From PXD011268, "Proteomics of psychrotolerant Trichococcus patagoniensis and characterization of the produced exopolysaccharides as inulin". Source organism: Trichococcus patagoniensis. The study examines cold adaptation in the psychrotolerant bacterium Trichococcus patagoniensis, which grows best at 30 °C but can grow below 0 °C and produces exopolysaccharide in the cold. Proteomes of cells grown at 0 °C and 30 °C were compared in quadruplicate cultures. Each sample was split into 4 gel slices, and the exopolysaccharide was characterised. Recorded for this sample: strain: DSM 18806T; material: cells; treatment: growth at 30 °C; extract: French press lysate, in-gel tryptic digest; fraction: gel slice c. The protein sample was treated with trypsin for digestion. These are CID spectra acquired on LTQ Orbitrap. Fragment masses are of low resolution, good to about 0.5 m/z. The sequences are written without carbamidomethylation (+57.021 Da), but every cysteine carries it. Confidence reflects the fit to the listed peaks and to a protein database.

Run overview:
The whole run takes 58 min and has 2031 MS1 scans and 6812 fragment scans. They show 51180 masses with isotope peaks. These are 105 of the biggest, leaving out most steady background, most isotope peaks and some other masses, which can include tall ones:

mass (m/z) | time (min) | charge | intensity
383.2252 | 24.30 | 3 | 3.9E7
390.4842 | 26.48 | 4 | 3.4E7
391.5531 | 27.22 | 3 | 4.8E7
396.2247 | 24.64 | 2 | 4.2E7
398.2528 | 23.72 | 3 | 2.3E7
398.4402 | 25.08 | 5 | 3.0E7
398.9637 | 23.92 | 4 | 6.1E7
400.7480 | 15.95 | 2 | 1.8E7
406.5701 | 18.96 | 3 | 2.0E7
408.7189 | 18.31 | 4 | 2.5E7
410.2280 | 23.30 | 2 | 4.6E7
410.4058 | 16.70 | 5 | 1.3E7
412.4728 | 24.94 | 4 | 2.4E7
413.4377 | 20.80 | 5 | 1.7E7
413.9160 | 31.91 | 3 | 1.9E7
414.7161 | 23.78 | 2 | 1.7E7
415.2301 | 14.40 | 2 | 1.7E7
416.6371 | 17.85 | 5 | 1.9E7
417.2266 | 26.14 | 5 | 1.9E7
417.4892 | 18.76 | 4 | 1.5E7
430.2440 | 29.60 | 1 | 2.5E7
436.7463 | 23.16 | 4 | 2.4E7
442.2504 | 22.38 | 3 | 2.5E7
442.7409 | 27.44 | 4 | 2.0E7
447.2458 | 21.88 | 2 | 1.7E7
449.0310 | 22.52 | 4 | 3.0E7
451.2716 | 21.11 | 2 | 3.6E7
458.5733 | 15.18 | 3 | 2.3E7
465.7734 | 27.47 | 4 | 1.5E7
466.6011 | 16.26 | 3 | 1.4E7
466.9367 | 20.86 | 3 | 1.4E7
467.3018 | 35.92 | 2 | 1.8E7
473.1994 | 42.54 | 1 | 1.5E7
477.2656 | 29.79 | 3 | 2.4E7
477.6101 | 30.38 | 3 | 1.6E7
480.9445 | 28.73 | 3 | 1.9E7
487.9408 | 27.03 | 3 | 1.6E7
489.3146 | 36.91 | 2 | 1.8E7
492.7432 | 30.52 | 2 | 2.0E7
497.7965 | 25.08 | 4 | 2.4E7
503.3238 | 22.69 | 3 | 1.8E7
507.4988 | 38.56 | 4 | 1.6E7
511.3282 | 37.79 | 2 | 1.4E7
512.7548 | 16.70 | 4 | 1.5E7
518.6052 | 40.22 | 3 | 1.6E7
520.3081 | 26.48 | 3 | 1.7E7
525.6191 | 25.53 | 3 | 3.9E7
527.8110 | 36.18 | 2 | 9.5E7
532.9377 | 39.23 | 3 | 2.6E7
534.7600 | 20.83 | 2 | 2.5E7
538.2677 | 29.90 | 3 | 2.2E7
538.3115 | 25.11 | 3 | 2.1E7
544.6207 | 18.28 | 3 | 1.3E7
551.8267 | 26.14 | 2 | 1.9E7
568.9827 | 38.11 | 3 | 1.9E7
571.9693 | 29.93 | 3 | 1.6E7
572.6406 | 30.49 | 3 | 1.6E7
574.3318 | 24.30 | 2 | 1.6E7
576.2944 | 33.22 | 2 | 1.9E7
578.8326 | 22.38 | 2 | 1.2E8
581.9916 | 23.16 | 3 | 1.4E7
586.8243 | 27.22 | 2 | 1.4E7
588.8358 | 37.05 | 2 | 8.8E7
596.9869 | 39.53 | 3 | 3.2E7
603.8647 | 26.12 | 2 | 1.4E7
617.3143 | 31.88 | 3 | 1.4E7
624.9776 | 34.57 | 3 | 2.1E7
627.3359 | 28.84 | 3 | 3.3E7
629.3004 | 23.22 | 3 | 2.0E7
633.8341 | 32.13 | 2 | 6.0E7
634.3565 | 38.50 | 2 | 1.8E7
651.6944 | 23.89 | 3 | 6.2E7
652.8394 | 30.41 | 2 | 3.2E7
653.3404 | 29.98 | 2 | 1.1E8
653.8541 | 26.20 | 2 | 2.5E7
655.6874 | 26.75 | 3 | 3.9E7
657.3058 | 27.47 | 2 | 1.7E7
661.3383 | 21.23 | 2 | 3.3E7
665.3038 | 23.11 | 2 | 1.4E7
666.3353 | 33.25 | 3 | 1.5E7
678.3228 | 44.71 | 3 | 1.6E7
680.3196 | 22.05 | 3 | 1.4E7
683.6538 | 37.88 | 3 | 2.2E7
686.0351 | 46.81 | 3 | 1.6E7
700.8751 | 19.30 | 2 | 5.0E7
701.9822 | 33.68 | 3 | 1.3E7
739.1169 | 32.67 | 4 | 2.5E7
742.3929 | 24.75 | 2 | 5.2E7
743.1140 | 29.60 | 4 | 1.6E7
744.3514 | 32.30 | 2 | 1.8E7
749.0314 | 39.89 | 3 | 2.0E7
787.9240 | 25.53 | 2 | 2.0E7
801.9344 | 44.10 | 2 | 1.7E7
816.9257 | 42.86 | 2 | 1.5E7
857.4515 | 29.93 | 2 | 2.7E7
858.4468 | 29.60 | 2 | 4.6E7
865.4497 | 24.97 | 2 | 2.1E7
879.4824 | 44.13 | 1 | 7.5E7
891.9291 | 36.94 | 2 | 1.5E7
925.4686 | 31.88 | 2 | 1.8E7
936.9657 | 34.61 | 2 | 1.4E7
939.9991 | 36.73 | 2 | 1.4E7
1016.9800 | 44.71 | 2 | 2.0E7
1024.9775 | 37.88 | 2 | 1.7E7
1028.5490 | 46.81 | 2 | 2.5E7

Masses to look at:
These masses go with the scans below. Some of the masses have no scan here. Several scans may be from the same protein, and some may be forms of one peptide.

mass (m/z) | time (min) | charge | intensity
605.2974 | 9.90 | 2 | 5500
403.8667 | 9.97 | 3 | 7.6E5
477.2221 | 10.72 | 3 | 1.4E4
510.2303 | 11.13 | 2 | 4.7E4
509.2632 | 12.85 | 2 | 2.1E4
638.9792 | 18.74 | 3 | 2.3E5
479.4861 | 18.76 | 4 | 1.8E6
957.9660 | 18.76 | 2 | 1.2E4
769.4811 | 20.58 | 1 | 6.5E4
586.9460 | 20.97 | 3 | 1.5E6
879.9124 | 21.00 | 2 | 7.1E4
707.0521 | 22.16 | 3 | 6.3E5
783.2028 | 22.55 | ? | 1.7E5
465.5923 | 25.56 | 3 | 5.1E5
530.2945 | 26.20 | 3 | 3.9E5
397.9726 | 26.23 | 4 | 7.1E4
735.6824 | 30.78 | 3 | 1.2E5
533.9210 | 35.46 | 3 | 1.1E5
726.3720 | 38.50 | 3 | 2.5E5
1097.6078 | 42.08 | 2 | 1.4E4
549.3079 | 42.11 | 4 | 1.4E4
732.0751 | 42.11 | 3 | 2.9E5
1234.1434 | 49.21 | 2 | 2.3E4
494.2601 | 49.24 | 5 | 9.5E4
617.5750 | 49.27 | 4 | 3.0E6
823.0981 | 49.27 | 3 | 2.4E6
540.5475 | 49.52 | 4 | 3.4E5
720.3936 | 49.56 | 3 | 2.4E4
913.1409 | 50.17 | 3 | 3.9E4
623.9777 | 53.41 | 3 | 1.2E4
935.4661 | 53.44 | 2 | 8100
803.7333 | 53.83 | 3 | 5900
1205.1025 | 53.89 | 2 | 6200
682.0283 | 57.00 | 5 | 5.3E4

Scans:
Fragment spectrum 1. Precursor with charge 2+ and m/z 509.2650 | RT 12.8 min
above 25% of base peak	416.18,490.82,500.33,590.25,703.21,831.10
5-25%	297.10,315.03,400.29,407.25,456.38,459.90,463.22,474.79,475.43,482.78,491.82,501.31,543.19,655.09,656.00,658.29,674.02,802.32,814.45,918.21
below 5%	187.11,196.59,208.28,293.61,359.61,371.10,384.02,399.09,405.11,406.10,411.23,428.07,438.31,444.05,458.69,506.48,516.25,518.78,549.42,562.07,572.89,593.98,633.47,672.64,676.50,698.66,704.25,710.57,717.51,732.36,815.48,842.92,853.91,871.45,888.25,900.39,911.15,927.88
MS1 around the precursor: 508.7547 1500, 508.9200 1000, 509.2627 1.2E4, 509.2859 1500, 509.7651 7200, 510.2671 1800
Identified fragments: y5 at 590.25, y6 at 703.21, y7 at 831.10, y7(2+) at 416.18, y8 at 918.21, y8(2+) at 459.90, b2 at 187.11, b3 at 315.03, b4 at 428.07, b5 at 543.19, b6 at 658.29, y7-H2O(2+) at 407.25, y8-H2O at 900.39, b3-H2O at 297.10, precursor-H2O(2+) at 500.33, y6+i at 704.25
Assignment: VSQIDDNVK
Est. probability: 99%
Source protein: L-glyceraldehyde 3-phosphate reductase (C8U37_1211, A0A2T5ICM1)

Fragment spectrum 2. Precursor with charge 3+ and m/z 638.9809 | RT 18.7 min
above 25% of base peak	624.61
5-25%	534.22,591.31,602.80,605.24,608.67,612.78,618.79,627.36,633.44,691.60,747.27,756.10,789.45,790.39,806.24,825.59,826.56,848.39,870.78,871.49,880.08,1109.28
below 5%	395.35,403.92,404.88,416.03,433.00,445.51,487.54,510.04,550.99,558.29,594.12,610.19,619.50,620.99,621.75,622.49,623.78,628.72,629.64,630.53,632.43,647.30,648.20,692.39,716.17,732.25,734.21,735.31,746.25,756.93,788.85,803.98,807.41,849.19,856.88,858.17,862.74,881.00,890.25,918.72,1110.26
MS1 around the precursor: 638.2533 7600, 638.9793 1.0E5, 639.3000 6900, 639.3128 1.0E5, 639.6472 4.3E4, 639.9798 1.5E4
Identified fragments: y6 at 806.24, y9(2+) at 591.31, y11(2+) at 691.60, y12(2+) at 756.10, b6 at 734.21, b7 at 848.39, b9 at 1109.28, y6-NH3 at 789.45, y12-NH3(2+) or y12-H2O(2+) at 747.27, b6+i at 735.31, y6-NH3+i at 790.39, y6+i at 807.41, b9+i at 1110.26
Assignment: TFRELSNCTPSQYRR
Est. probability: 99%
Source protein: Helix-turn-helix protein (C8U37_104135, A0A2T5INV2)

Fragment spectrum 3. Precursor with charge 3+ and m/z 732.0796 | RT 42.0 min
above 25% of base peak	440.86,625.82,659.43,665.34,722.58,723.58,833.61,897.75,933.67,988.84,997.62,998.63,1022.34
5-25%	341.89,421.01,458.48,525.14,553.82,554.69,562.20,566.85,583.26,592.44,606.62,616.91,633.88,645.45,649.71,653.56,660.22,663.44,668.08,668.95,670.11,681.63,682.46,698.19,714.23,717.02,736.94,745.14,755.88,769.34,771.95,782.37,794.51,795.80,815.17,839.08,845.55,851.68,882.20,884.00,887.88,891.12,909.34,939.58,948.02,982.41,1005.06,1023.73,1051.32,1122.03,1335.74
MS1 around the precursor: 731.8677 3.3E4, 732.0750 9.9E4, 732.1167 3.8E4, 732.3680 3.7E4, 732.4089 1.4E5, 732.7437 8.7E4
Identified fragments: y12(2+) at 663.44, y14(2+) at 769.34, y15(2+) at 833.61, y16(2+) at 897.75, y17(2+) at 933.67, y18(2+) at 997.62, y18(3+) at 665.34, b9 at 982.41
Assignment: SIQAEQVLLGEIPDLKNAQK
Est. probability: 90%
Source protein: Site-specific DNA-methyltransferase (Adenine-specific) (C8U37_101164, A0A2T5IR87)

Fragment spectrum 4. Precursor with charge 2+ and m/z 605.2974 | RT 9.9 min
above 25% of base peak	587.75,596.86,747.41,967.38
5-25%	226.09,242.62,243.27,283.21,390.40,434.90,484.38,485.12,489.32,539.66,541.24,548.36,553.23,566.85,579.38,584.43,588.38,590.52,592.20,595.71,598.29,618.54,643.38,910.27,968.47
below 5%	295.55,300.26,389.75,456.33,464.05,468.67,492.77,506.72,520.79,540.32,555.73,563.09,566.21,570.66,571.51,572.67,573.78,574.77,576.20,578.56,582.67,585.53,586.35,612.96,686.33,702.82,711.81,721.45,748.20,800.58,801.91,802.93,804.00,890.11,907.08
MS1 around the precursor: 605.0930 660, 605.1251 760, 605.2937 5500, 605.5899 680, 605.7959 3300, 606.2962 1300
Identified fragments: y3 at 390.40, y4 at 489.32, y5 at 618.54, y6 at 747.41, y8 at 967.38, y9(2+) at 548.36, b2 at 243.27, b3 at 300.26, b5 at 592.20, b6 at 721.45, b2-NH3 at 226.09, b3-NH3 at 283.21, y8+i at 968.47
Assignment: NQGYEEVSKR
Est. probability: 99%
Source protein: Helix-turn-helix protein (C8U37_104135, A0A2T5INV2)

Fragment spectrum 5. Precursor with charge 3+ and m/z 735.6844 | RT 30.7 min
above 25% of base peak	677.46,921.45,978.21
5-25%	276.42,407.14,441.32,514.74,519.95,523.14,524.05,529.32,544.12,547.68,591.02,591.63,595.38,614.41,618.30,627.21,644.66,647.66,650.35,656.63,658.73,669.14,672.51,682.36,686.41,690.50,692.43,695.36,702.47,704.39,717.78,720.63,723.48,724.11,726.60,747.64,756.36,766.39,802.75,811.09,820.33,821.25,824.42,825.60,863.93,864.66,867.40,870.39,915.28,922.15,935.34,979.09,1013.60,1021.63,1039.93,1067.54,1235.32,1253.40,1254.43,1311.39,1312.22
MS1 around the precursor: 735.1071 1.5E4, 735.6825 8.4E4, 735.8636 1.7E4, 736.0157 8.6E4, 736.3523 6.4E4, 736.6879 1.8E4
Identified fragments: y6 at 650.35, y8 at 824.42, y10 at 1067.54, y12(2+) at 656.63, y13(2+) at 720.63, y14(2+) at 756.36, y15(2+) at 820.33, y16(2+) at 863.93, y17(2+) at 921.45, y18(2+) at 978.21, b6 at 695.36, b7 at 766.39, b11 at 1253.40, b11(2+) at 627.21, b11-H2O(2+) at 618.30, b12-H2O(2+) at 682.36, b11+i at 1254.43
Assignment: YSLDSEAKPFDQSSEGAFVK
Est. probability: 99%
Source protein: Lipoprotein (C8U37_12227, A0A2T5IC83)

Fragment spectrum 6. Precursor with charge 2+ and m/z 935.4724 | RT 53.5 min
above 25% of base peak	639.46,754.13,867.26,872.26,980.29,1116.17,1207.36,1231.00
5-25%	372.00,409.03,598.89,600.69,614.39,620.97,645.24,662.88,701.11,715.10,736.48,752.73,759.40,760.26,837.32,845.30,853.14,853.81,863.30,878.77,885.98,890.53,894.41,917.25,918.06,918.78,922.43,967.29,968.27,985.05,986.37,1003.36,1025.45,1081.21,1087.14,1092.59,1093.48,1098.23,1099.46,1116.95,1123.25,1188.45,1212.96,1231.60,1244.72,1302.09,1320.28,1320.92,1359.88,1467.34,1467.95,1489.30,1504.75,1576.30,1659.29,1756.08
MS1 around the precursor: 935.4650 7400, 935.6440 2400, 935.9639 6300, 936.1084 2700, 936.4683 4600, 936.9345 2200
Identified fragments: y5 at 639.46, y6 at 754.13, y7 at 867.26, y8 at 980.29, y9 at 1093.48, y10 at 1207.36, y11 at 1320.28, b8 at 890.53, b9 at 1003.36, b10 at 1116.17, b11 at 1231.60, y5-H2O at 620.97, b6-H2O at 645.24, b7-H2O at 759.40, b7-NH3 at 760.26, b8-H2O at 872.26, b9-NH3 at 986.37
Assignment: ETATFLNLLLDEM[+15.9949]STR
Est. probability: 99%
Source protein: Helix-turn-helix protein (C8U37_104135, A0A2T5INV2)

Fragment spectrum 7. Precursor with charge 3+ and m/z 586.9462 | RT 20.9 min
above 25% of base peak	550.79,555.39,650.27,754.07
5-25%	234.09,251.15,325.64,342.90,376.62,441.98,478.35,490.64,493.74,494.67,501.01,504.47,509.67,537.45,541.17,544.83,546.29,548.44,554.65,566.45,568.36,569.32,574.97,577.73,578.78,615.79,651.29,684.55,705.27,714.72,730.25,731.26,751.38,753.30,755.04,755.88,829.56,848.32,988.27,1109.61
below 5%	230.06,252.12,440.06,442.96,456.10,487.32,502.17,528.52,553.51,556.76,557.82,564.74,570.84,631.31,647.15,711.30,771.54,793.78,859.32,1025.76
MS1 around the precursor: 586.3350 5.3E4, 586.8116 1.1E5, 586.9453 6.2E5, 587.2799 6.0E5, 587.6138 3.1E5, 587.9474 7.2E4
Against scan 2, this peptide measures about 156.10 Da lighter. The peaks in common include that scan's b7 and b9. Moved by the same mass: that scan's y6 to 650.27 (y5 here).
Identified fragments: y5 at 650.27, y5(2+) at 325.64, y6 at 751.38, y9(2+) at 556.76, y13(2+) at 829.56, b7 at 848.32, b9 at 1109.61, b9(2+) at 555.39, b12(2+) at 711.30, b9-H2O(2+) at 546.29, y5+i at 651.29
Assignment: TFRELSNCTPSQYR
Est. probability: 99%
Source protein: Helix-turn-helix protein (C8U37_104135, A0A2T5INV2)

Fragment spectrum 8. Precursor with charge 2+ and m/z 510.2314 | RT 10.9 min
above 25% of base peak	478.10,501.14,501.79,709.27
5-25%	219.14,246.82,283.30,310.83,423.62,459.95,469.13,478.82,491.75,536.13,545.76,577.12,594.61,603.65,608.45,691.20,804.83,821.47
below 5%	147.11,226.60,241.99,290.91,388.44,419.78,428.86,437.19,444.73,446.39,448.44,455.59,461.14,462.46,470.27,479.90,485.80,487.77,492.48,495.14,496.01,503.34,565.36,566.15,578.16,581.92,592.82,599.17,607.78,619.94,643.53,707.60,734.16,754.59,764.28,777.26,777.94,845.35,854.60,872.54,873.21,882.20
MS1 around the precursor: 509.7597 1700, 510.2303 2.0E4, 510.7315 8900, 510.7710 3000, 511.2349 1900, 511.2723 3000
Identified fragments: y1 at 147.11, y6 at 709.27, b2 at 310.83, b7 at 873.21, y6-H2O at 691.20, precursor-H2O(2+) at 501.14
Assignment: M[+15.9949]YTM[+15.9949]SNIK
Est. probability: 95%
Source protein: Helix-turn-helix protein (C8U37_104135, A0A2T5INV2)

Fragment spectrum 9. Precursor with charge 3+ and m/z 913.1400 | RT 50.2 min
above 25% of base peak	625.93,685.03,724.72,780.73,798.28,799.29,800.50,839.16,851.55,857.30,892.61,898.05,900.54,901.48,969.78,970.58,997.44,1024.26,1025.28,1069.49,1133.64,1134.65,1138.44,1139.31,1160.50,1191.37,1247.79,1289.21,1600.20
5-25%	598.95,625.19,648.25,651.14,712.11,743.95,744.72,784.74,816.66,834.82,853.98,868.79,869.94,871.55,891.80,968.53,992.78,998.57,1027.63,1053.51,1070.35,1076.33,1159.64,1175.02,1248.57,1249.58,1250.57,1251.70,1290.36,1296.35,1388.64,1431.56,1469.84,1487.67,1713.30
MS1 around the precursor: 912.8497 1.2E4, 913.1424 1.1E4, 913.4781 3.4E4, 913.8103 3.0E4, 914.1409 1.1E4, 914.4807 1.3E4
Identified fragments: y6 at 648.25, y8 at 997.44, y9 at 1160.50, y10 at 1289.21, y11 at 1388.64, y13(2+) at 800.50, y14(2+) at 857.30, y16(2+) at 970.58, b6 at 685.03, b7 at 798.28, b9 at 1024.26, b10 at 1138.44, b13(2+) at 724.72, b19(2+) at 1159.64, b22(2+) at 1296.35, b7+i at 799.29, y8+i at 998.57, b9+i at 1025.28, b10+i at 1139.31, y10+i at 1290.36
Assignment: LSKDQLILLNPNVEYYWDLTGDK
Est. probability: 99%
Source protein: Helix-turn-helix protein (C8U37_104135, A0A2T5INV2)

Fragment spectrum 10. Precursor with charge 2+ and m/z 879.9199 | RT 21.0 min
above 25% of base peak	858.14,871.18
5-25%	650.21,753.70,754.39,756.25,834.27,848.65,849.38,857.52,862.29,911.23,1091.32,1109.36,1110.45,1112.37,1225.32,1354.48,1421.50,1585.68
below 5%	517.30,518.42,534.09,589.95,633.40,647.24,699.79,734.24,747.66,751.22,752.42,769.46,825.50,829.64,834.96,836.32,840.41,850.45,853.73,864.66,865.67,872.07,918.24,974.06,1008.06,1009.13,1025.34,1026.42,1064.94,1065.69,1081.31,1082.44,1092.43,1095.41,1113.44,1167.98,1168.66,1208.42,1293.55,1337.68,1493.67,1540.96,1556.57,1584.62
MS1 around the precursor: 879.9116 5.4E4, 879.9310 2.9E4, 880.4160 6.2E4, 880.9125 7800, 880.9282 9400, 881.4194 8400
The same neutral mass as scan 7, at another charge and at about the same time. The peaks in common include that scan's b9, y5 and y6.
Identified fragments: y5 at 650.21, y6 at 751.22, y7 at 911.23, y8 at 1025.34, y9 at 1112.37, y10 at 1225.32, y11 at 1354.48, b4 at 534.09, b5 at 647.24, b9 at 1109.36, b11 at 1293.55, b12 at 1421.50, b13 at 1584.62, y9-NH3 at 1095.41, y10-NH3 at 1208.42, b9-H2O at 1091.32, a13 at 1556.57, precursor-H2O(2+) at 871.18, y8+i at 1026.42, b9+i at 1110.45, y9+i at 1113.44, b13+i at 1585.68
Assignment: TFRELSNCTPSQYR
Est. probability: 99%
Source protein: Helix-turn-helix protein (C8U37_104135, A0A2T5INV2)

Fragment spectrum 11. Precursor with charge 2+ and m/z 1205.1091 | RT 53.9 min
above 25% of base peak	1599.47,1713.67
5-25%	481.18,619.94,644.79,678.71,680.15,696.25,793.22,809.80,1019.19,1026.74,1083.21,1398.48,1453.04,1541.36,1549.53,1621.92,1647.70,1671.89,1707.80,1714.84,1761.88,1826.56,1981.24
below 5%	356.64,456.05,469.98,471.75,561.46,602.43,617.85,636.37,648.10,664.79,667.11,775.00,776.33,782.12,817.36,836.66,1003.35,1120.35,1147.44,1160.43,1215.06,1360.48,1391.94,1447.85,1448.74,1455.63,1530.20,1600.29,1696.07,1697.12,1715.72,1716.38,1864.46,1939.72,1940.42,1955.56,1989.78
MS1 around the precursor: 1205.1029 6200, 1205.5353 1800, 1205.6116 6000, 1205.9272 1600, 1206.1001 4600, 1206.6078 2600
Against scan 9, the neutral mass is about 328.19 Da lighter. The peaks in common include scan 9's y6 and y9. Moved by the same mass: that scan's b7 to 469.98 (b4 here), b9 to 696.25 (b6 here).
Identified fragments: y6 at 648.10, y9 at 1160.43, y10(2+) at 644.79, y13 at 1599.47, y14 at 1713.67, y15 at 1826.56, y16 at 1939.72, y18(2+) at 1083.21, y19(2+) at 1147.44, b4 at 469.98, b6 at 696.25, b10 at 1120.35, b14 at 1761.88, b16 at 1989.78, b7-NH3 at 793.22, b9-H2O at 1003.35, y13+i at 1600.29, y14+i at 1714.84
Assignment: DQLILLNPNVEYYWDLTGDK
Est. probability: 99%
Source protein: Helix-turn-helix protein (C8U37_104135, A0A2T5INV2)

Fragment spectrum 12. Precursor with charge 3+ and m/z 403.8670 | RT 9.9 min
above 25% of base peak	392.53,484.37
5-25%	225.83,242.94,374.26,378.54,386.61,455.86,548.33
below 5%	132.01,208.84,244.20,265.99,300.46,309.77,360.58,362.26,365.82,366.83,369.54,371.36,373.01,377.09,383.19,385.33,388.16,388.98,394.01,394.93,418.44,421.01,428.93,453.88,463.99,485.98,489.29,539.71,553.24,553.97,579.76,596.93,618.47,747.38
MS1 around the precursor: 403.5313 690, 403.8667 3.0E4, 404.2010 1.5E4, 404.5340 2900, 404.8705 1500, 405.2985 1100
Same neutral mass as scan 4, at another charge and at about the same time. Recurring here: scan 4's b2, y4 and y9(2+).
Identified fragments: y4 at 489.29, y5(2+) at 309.77, y6(2+) at 374.26, y7(2+) at 455.86, y8(2+) at 484.37, y9(2+) at 548.33, b2 at 242.94
Assignment: NQGYEEVSKR
Est. probability: 99%
Source protein: Helix-turn-helix protein (C8U37_104135, A0A2T5INV2)

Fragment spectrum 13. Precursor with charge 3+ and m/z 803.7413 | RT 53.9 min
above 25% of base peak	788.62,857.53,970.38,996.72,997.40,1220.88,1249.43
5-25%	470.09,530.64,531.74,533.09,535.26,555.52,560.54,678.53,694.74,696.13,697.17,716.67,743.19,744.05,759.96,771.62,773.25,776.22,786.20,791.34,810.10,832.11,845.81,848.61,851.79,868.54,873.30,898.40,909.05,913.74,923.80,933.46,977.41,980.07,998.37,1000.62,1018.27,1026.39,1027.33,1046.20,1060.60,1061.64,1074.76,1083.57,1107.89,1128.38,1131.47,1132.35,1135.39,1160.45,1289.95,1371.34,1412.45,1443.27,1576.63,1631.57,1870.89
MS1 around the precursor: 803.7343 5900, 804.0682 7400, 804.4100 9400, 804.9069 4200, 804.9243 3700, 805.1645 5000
Same neutral mass as scan 11, in a different charge state and at about the same time. Shared peaks include that scan's b4, b6, y9 and y18(2+).
Identified fragments: y5 at 533.09, y8 at 997.40, y9 at 1160.45, y11(2+) at 694.74, y14(2+) at 857.53, y15(2+) at 913.74, y16(2+) at 970.38, y17(2+) at 1027.33, y18(2+) at 1083.57, b4 at 470.09, b6 at 696.13, b7 at 810.10, b10(2+) at 560.54, b11 at 1249.43, b12 at 1412.45, b13(2+) at 788.62, b17(2+) at 1046.20, b19(2+) at 1132.35, y11-NH3 at 1371.34, y13-H2O(2+) at 791.34, y8+i at 998.37
Assignment: DQLILLNPNVEYYWDLTGDK
Est. probability: 99%
Source protein: Helix-turn-helix protein (C8U37_104135, A0A2T5INV2)

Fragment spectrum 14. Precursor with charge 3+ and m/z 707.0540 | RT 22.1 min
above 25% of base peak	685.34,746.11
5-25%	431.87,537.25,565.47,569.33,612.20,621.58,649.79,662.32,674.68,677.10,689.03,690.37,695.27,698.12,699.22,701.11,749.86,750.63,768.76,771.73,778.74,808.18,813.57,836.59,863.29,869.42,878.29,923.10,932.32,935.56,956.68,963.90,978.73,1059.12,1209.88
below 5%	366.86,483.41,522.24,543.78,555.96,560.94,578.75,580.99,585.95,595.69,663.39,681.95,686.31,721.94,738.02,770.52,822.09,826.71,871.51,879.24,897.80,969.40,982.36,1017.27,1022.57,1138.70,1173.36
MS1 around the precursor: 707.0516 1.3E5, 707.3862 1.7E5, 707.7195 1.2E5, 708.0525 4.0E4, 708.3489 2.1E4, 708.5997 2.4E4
Identified fragments: y7 at 878.29, y10(2+) at 569.33, b8 at 869.42, b11(2+) at 585.95, b12(2+) at 621.58, b13(2+) at 685.34, b17(2+) at 923.10, y7+i at 879.24
Assignment: IVLAEKNTITSAQPTNYQK
Est. probability: 80%
Not ruled out: something else [20%]
Source protein: Helix-turn-helix protein (C8U37_104135, A0A2T5INV2), if the peptide is right

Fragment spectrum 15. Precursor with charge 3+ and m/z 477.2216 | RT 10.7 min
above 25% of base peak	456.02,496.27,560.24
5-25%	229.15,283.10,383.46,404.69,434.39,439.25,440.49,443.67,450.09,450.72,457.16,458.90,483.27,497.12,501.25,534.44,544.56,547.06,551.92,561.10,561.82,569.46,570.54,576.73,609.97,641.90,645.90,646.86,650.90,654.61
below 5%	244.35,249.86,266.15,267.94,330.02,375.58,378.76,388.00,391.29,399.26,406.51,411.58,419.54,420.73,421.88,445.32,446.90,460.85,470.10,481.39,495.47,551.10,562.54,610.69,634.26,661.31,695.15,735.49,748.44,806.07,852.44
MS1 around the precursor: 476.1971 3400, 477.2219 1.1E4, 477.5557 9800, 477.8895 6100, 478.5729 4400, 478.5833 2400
Identified fragments: y8(2+) at 496.27, y9(2+) at 560.24, y10(2+) at 641.90, a2 at 283.10
Assignment: M[+15.9949]YQPAQNRYDK
Est. probability: 85%
Not ruled out: something else [15%]
Source protein: L-glyceraldehyde 3-phosphate reductase (C8U37_1211, A0A2T5ICM1)

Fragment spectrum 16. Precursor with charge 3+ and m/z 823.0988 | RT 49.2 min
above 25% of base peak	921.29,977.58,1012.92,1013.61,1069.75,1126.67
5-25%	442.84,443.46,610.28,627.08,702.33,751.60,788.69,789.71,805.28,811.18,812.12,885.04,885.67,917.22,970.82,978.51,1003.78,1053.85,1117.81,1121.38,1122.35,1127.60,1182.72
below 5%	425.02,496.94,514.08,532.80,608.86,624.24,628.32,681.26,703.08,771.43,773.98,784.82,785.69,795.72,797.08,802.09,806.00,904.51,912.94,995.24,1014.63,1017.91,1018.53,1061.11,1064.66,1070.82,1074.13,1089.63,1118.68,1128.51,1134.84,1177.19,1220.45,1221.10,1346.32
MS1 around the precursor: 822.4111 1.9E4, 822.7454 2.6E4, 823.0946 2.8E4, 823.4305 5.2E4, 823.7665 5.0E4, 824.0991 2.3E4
Identified fragments: y8 at 917.22, y10 at 1121.38, y11 at 1220.45, y16(2+) at 885.67, y17(2+) at 921.29, y18(2+) at 977.58, y19(2+) at 1012.92, y20(2+) at 1069.75, y21(2+) at 1126.67, y22(2+) at 1177.19, b5 at 514.08, b12(2+) at 624.24, b6-NH3 at 610.28, b7-NH3 at 681.26, b21(2+) or y21-H2O(2+) at 1117.81, y10+i at 1122.35
Assignment: NTNIAIADIAHLVGFQSPSHFSK
Est. probability: 99%
Source protein: Helix-turn-helix protein (C8U37_104135, A0A2T5INV2)

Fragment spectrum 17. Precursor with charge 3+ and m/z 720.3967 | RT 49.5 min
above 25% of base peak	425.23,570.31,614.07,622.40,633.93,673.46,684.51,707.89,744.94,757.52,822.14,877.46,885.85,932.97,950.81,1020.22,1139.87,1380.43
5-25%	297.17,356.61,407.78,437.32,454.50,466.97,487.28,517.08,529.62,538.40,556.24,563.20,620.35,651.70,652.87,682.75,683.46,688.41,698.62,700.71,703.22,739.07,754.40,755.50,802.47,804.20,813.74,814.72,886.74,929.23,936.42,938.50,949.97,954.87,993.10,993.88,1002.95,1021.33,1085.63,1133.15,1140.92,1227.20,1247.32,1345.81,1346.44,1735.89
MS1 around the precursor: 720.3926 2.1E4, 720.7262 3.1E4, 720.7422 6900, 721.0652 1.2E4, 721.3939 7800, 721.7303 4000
Identified fragments: y3 at 425.23, y4 at 538.40, y6(2+) at 407.78, y9 at 1139.87, y9(2+) at 570.31, y10(2+) at 614.07, y12(2+) at 707.89, y13(2+) at 757.52, y14(2+) at 822.14, y15(2+) at 885.85, y16(2+) at 949.97, y16(3+) at 633.93, y17(3+) at 682.75, b7 at 802.47, b9 at 1020.22, b12 at 1345.81, b12(2+) at 673.46, b16(2+) at 936.42, b17(2+) at 993.10, b9+i at 1021.33, y9+i at 1140.92
Assignment: IFKQEVGMSPIDYLIHIR
Est. probability: 99%
Source protein: Helix-turn-helix protein (C8U37_104135, A0A2T5INV2)

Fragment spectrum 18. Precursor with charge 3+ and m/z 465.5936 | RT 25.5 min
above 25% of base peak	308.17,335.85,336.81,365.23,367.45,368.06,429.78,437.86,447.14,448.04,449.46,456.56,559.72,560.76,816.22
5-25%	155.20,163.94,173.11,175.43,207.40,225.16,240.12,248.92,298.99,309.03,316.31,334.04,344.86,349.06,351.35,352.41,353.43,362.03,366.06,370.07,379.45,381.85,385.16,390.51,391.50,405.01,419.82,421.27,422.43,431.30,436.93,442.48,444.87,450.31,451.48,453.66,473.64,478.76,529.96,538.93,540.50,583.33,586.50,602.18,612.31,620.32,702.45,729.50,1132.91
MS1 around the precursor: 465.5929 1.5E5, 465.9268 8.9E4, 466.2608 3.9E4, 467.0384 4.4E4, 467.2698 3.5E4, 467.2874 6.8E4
Identified fragments: y8(2+) at 473.64, y10(2+) at 559.72, b4 at 449.46, b8(2+) at 447.14, b4-H2O at 431.30, b8-H2O(2+) at 437.86, a4 or y7-H2O(2+) at 421.27, b4+i at 450.31
Assignment: YLTASLDQSLKR
Est. probability: 45%
Not ruled out: something else [55%]
Source protein: L-glyceraldehyde 3-phosphate reductase (C8U37_1211, A0A2T5ICM1), if the peptide is right

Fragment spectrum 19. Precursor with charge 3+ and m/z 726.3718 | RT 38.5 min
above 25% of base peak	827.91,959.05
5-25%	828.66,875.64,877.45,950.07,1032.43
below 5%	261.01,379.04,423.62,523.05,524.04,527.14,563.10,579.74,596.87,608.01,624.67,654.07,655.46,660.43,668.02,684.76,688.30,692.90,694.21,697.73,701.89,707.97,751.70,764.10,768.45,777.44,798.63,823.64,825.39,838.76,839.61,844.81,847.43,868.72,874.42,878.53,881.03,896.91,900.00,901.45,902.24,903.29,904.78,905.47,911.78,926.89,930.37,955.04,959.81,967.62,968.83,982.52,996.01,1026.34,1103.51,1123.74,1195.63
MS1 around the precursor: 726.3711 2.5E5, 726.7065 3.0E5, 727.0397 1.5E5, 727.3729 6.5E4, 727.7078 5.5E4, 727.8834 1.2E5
Identified fragments: y15(2+) at 827.91, y16(2+) at 877.45, y17(2+) at 959.05, y18(2+) at 1032.43, b7 at 768.45, b9 at 982.52
Assignment: LFYVTSGDVSLIM[+15.9949]KETTEK
Est. probability: 90%
Source protein: Helix-turn-helix protein (C8U37_104135, A0A2T5INV2)

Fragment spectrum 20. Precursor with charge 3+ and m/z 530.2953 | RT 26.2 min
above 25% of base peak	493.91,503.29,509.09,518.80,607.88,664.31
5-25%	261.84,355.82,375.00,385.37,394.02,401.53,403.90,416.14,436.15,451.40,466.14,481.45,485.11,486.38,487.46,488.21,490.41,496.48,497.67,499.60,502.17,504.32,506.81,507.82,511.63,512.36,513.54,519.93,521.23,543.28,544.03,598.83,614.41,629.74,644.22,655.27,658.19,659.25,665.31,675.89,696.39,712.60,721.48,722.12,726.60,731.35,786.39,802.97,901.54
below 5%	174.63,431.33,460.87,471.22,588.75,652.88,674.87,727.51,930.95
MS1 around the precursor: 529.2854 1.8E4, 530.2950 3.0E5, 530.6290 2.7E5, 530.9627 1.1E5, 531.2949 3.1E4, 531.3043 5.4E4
Identified fragments: y5 at 658.19, y7 at 901.54, y7(2+) at 451.40, y8(2+) at 507.82, y9(2+) at 543.28, y10(2+) at 607.88, y11(2+) at 664.31, y12(2+) at 721.48, b3 at 375.00, b8(2+) at 466.14, b11(2+) at 644.22, b12(2+) at 722.12, y4-NH3 at 512.36
Assignment: M[+15.9949]NLEALDKEIIRK
Est. probability: 99%
Source protein: Site-specific DNA-methyltransferase (Adenine-specific) (C8U37_101164, A0A2T5IR87)

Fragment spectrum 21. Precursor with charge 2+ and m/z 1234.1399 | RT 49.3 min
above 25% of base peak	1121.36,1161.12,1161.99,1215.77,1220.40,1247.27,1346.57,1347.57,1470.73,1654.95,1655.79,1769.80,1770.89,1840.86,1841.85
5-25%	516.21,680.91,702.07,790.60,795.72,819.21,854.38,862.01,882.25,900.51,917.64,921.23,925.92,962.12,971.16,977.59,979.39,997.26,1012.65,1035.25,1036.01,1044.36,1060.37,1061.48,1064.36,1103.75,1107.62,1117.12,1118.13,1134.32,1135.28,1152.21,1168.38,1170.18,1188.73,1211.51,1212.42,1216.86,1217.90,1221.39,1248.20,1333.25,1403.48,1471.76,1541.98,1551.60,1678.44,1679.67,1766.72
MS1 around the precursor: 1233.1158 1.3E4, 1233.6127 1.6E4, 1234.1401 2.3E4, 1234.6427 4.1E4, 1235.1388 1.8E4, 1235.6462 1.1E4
Same neutral mass as scan 16, in a different charge state and at about the same time. Recurring here: that scan's y10, y11 and y18(2+).
Identified fragments: y6 at 702.07, y9 at 1064.36, y10 at 1121.36, y11 at 1220.40, y13 at 1470.73, y15 at 1654.95, y16 at 1769.80, y17 at 1840.86, y18(2+) at 977.59, b10 at 997.26, b11 at 1134.32, b13 at 1346.57, b14 at 1403.48, b22(2+) at 1161.12, b10-H2O at 979.39, b11+i at 1135.28, y11+i at 1221.39, b13+i at 1347.57, y13+i at 1471.76, y15+i at 1655.79, y16+i at 1770.89, y17+i at 1841.85
Assignment: NTNIAIADIAHLVGFQSPSHFSK
Est. probability: 99%
Source protein: Helix-turn-helix protein (C8U37_104135, A0A2T5INV2)

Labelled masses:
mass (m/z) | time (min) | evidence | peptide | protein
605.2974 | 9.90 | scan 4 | NQGYEEVSKR | Helix-turn-helix protein (A0A2T5INV2)
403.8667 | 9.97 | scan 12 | NQGYEEVSKR | Helix-turn-helix protein (A0A2T5INV2)
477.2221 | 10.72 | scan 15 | M[+15.9949]YQPAQNRYDK | L-glyceraldehyde 3-phosphate reductase (A0A2T5ICM1)
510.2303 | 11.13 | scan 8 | M[+15.9949]YTM[+15.9949]SNIK | Helix-turn-helix protein (A0A2T5INV2)
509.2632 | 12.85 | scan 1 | VSQIDDNVK | L-glyceraldehyde 3-phosphate reductase (A0A2T5ICM1)
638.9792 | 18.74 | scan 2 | TFRELSNCTPSQYRR | Helix-turn-helix protein (A0A2T5INV2)
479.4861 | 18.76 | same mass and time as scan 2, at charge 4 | TFRELSNCTPSQYRR | Helix-turn-helix protein (A0A2T5INV2)
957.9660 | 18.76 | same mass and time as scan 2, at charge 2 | TFRELSNCTPSQYRR | Helix-turn-helix protein (A0A2T5INV2)
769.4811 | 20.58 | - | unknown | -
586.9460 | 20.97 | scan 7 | TFRELSNCTPSQYR | Helix-turn-helix protein (A0A2T5INV2)
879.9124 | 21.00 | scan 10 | TFRELSNCTPSQYR | Helix-turn-helix protein (A0A2T5INV2)
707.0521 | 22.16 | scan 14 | IVLAEKNTITSAQPTNYQK (uncertain) | Helix-turn-helix protein (A0A2T5INV2), if the peptide is right
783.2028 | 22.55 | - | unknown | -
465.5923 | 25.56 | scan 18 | YLTASLDQSLKR (only a guess) | L-glyceraldehyde 3-phosphate reductase (A0A2T5ICM1), if the peptide is right
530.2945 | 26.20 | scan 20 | M[+15.9949]NLEALDKEIIRK | Site-specific DNA-methyltransferase (Adenine-specific) (A0A2T5IR87)
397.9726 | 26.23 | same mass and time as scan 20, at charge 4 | M[+15.9949]NLEALDKEIIRK | Site-specific DNA-methyltransferase (Adenine-specific) (A0A2T5IR87)
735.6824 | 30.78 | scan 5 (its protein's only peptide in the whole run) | YSLDSEAKPFDQSSEGAFVK | Lipoprotein (A0A2T5IC83) (rests on one peptide)
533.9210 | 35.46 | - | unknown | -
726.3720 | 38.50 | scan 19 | LFYVTSGDVSLIM[+15.9949]KETTEK | Helix-turn-helix protein (A0A2T5INV2)
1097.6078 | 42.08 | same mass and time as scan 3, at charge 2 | SIQAEQVLLGEIPDLKNAQK | Site-specific DNA-methyltransferase (Adenine-specific) (A0A2T5IR87)
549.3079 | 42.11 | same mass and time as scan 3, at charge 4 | SIQAEQVLLGEIPDLKNAQK | Site-specific DNA-methyltransferase (Adenine-specific) (A0A2T5IR87)
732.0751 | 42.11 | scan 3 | SIQAEQVLLGEIPDLKNAQK | Site-specific DNA-methyltransferase (Adenine-specific) (A0A2T5IR87)
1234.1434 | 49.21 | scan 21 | NTNIAIADIAHLVGFQSPSHFSK | Helix-turn-helix protein (A0A2T5INV2)
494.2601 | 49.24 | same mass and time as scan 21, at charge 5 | NTNIAIADIAHLVGFQSPSHFSK | Helix-turn-helix protein (A0A2T5INV2)
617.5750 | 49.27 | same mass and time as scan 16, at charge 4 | NTNIAIADIAHLVGFQSPSHFSK | Helix-turn-helix protein (A0A2T5INV2)
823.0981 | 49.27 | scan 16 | NTNIAIADIAHLVGFQSPSHFSK | Helix-turn-helix protein (A0A2T5INV2)
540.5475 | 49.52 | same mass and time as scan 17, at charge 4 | IFKQEVGMSPIDYLIHIR | Helix-turn-helix protein (A0A2T5INV2)
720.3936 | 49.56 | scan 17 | IFKQEVGMSPIDYLIHIR | Helix-turn-helix protein (A0A2T5INV2)
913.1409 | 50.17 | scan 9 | LSKDQLILLNPNVEYYWDLTGDK | Helix-turn-helix protein (A0A2T5INV2)
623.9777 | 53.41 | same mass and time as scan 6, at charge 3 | ETATFLNLLLDEM[+15.9949]STR | Helix-turn-helix protein (A0A2T5INV2)
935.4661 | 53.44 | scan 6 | ETATFLNLLLDEM[+15.9949]STR | Helix-turn-helix protein (A0A2T5INV2)
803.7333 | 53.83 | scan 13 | DQLILLNPNVEYYWDLTGDK | Helix-turn-helix protein (A0A2T5INV2)
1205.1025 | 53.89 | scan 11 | DQLILLNPNVEYYWDLTGDK | Helix-turn-helix protein (A0A2T5INV2)
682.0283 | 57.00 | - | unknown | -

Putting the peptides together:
- Scans 1 and 15: 2 peptides of L-glyceraldehyde 3-phosphate reductase (C8U37_1211, A0A2T5ICM1). These scans cover residues 1-11 and 300-308 of its 329 residues. Scan 18 may belong here too.
- Scans 2, 4, 6, 7, 8, 9, 10, 11, 12, 13, 16, 17, 19 and 21: 10 peptides of Helix-turn-helix protein (C8U37_104135, A0A2T5INV2). These scans cover residues 1-8, 38-79, 114-139, 202-219 and 229-266 of its 270 residues. Scan 14 may belong here too.
- Scans 3 and 20: 2 peptides of Site-specific DNA-methyltransferase (Adenine-specific) (C8U37_101164, A0A2T5IR87). These scans cover residues 67-79 and 302-321 of its 337 residues.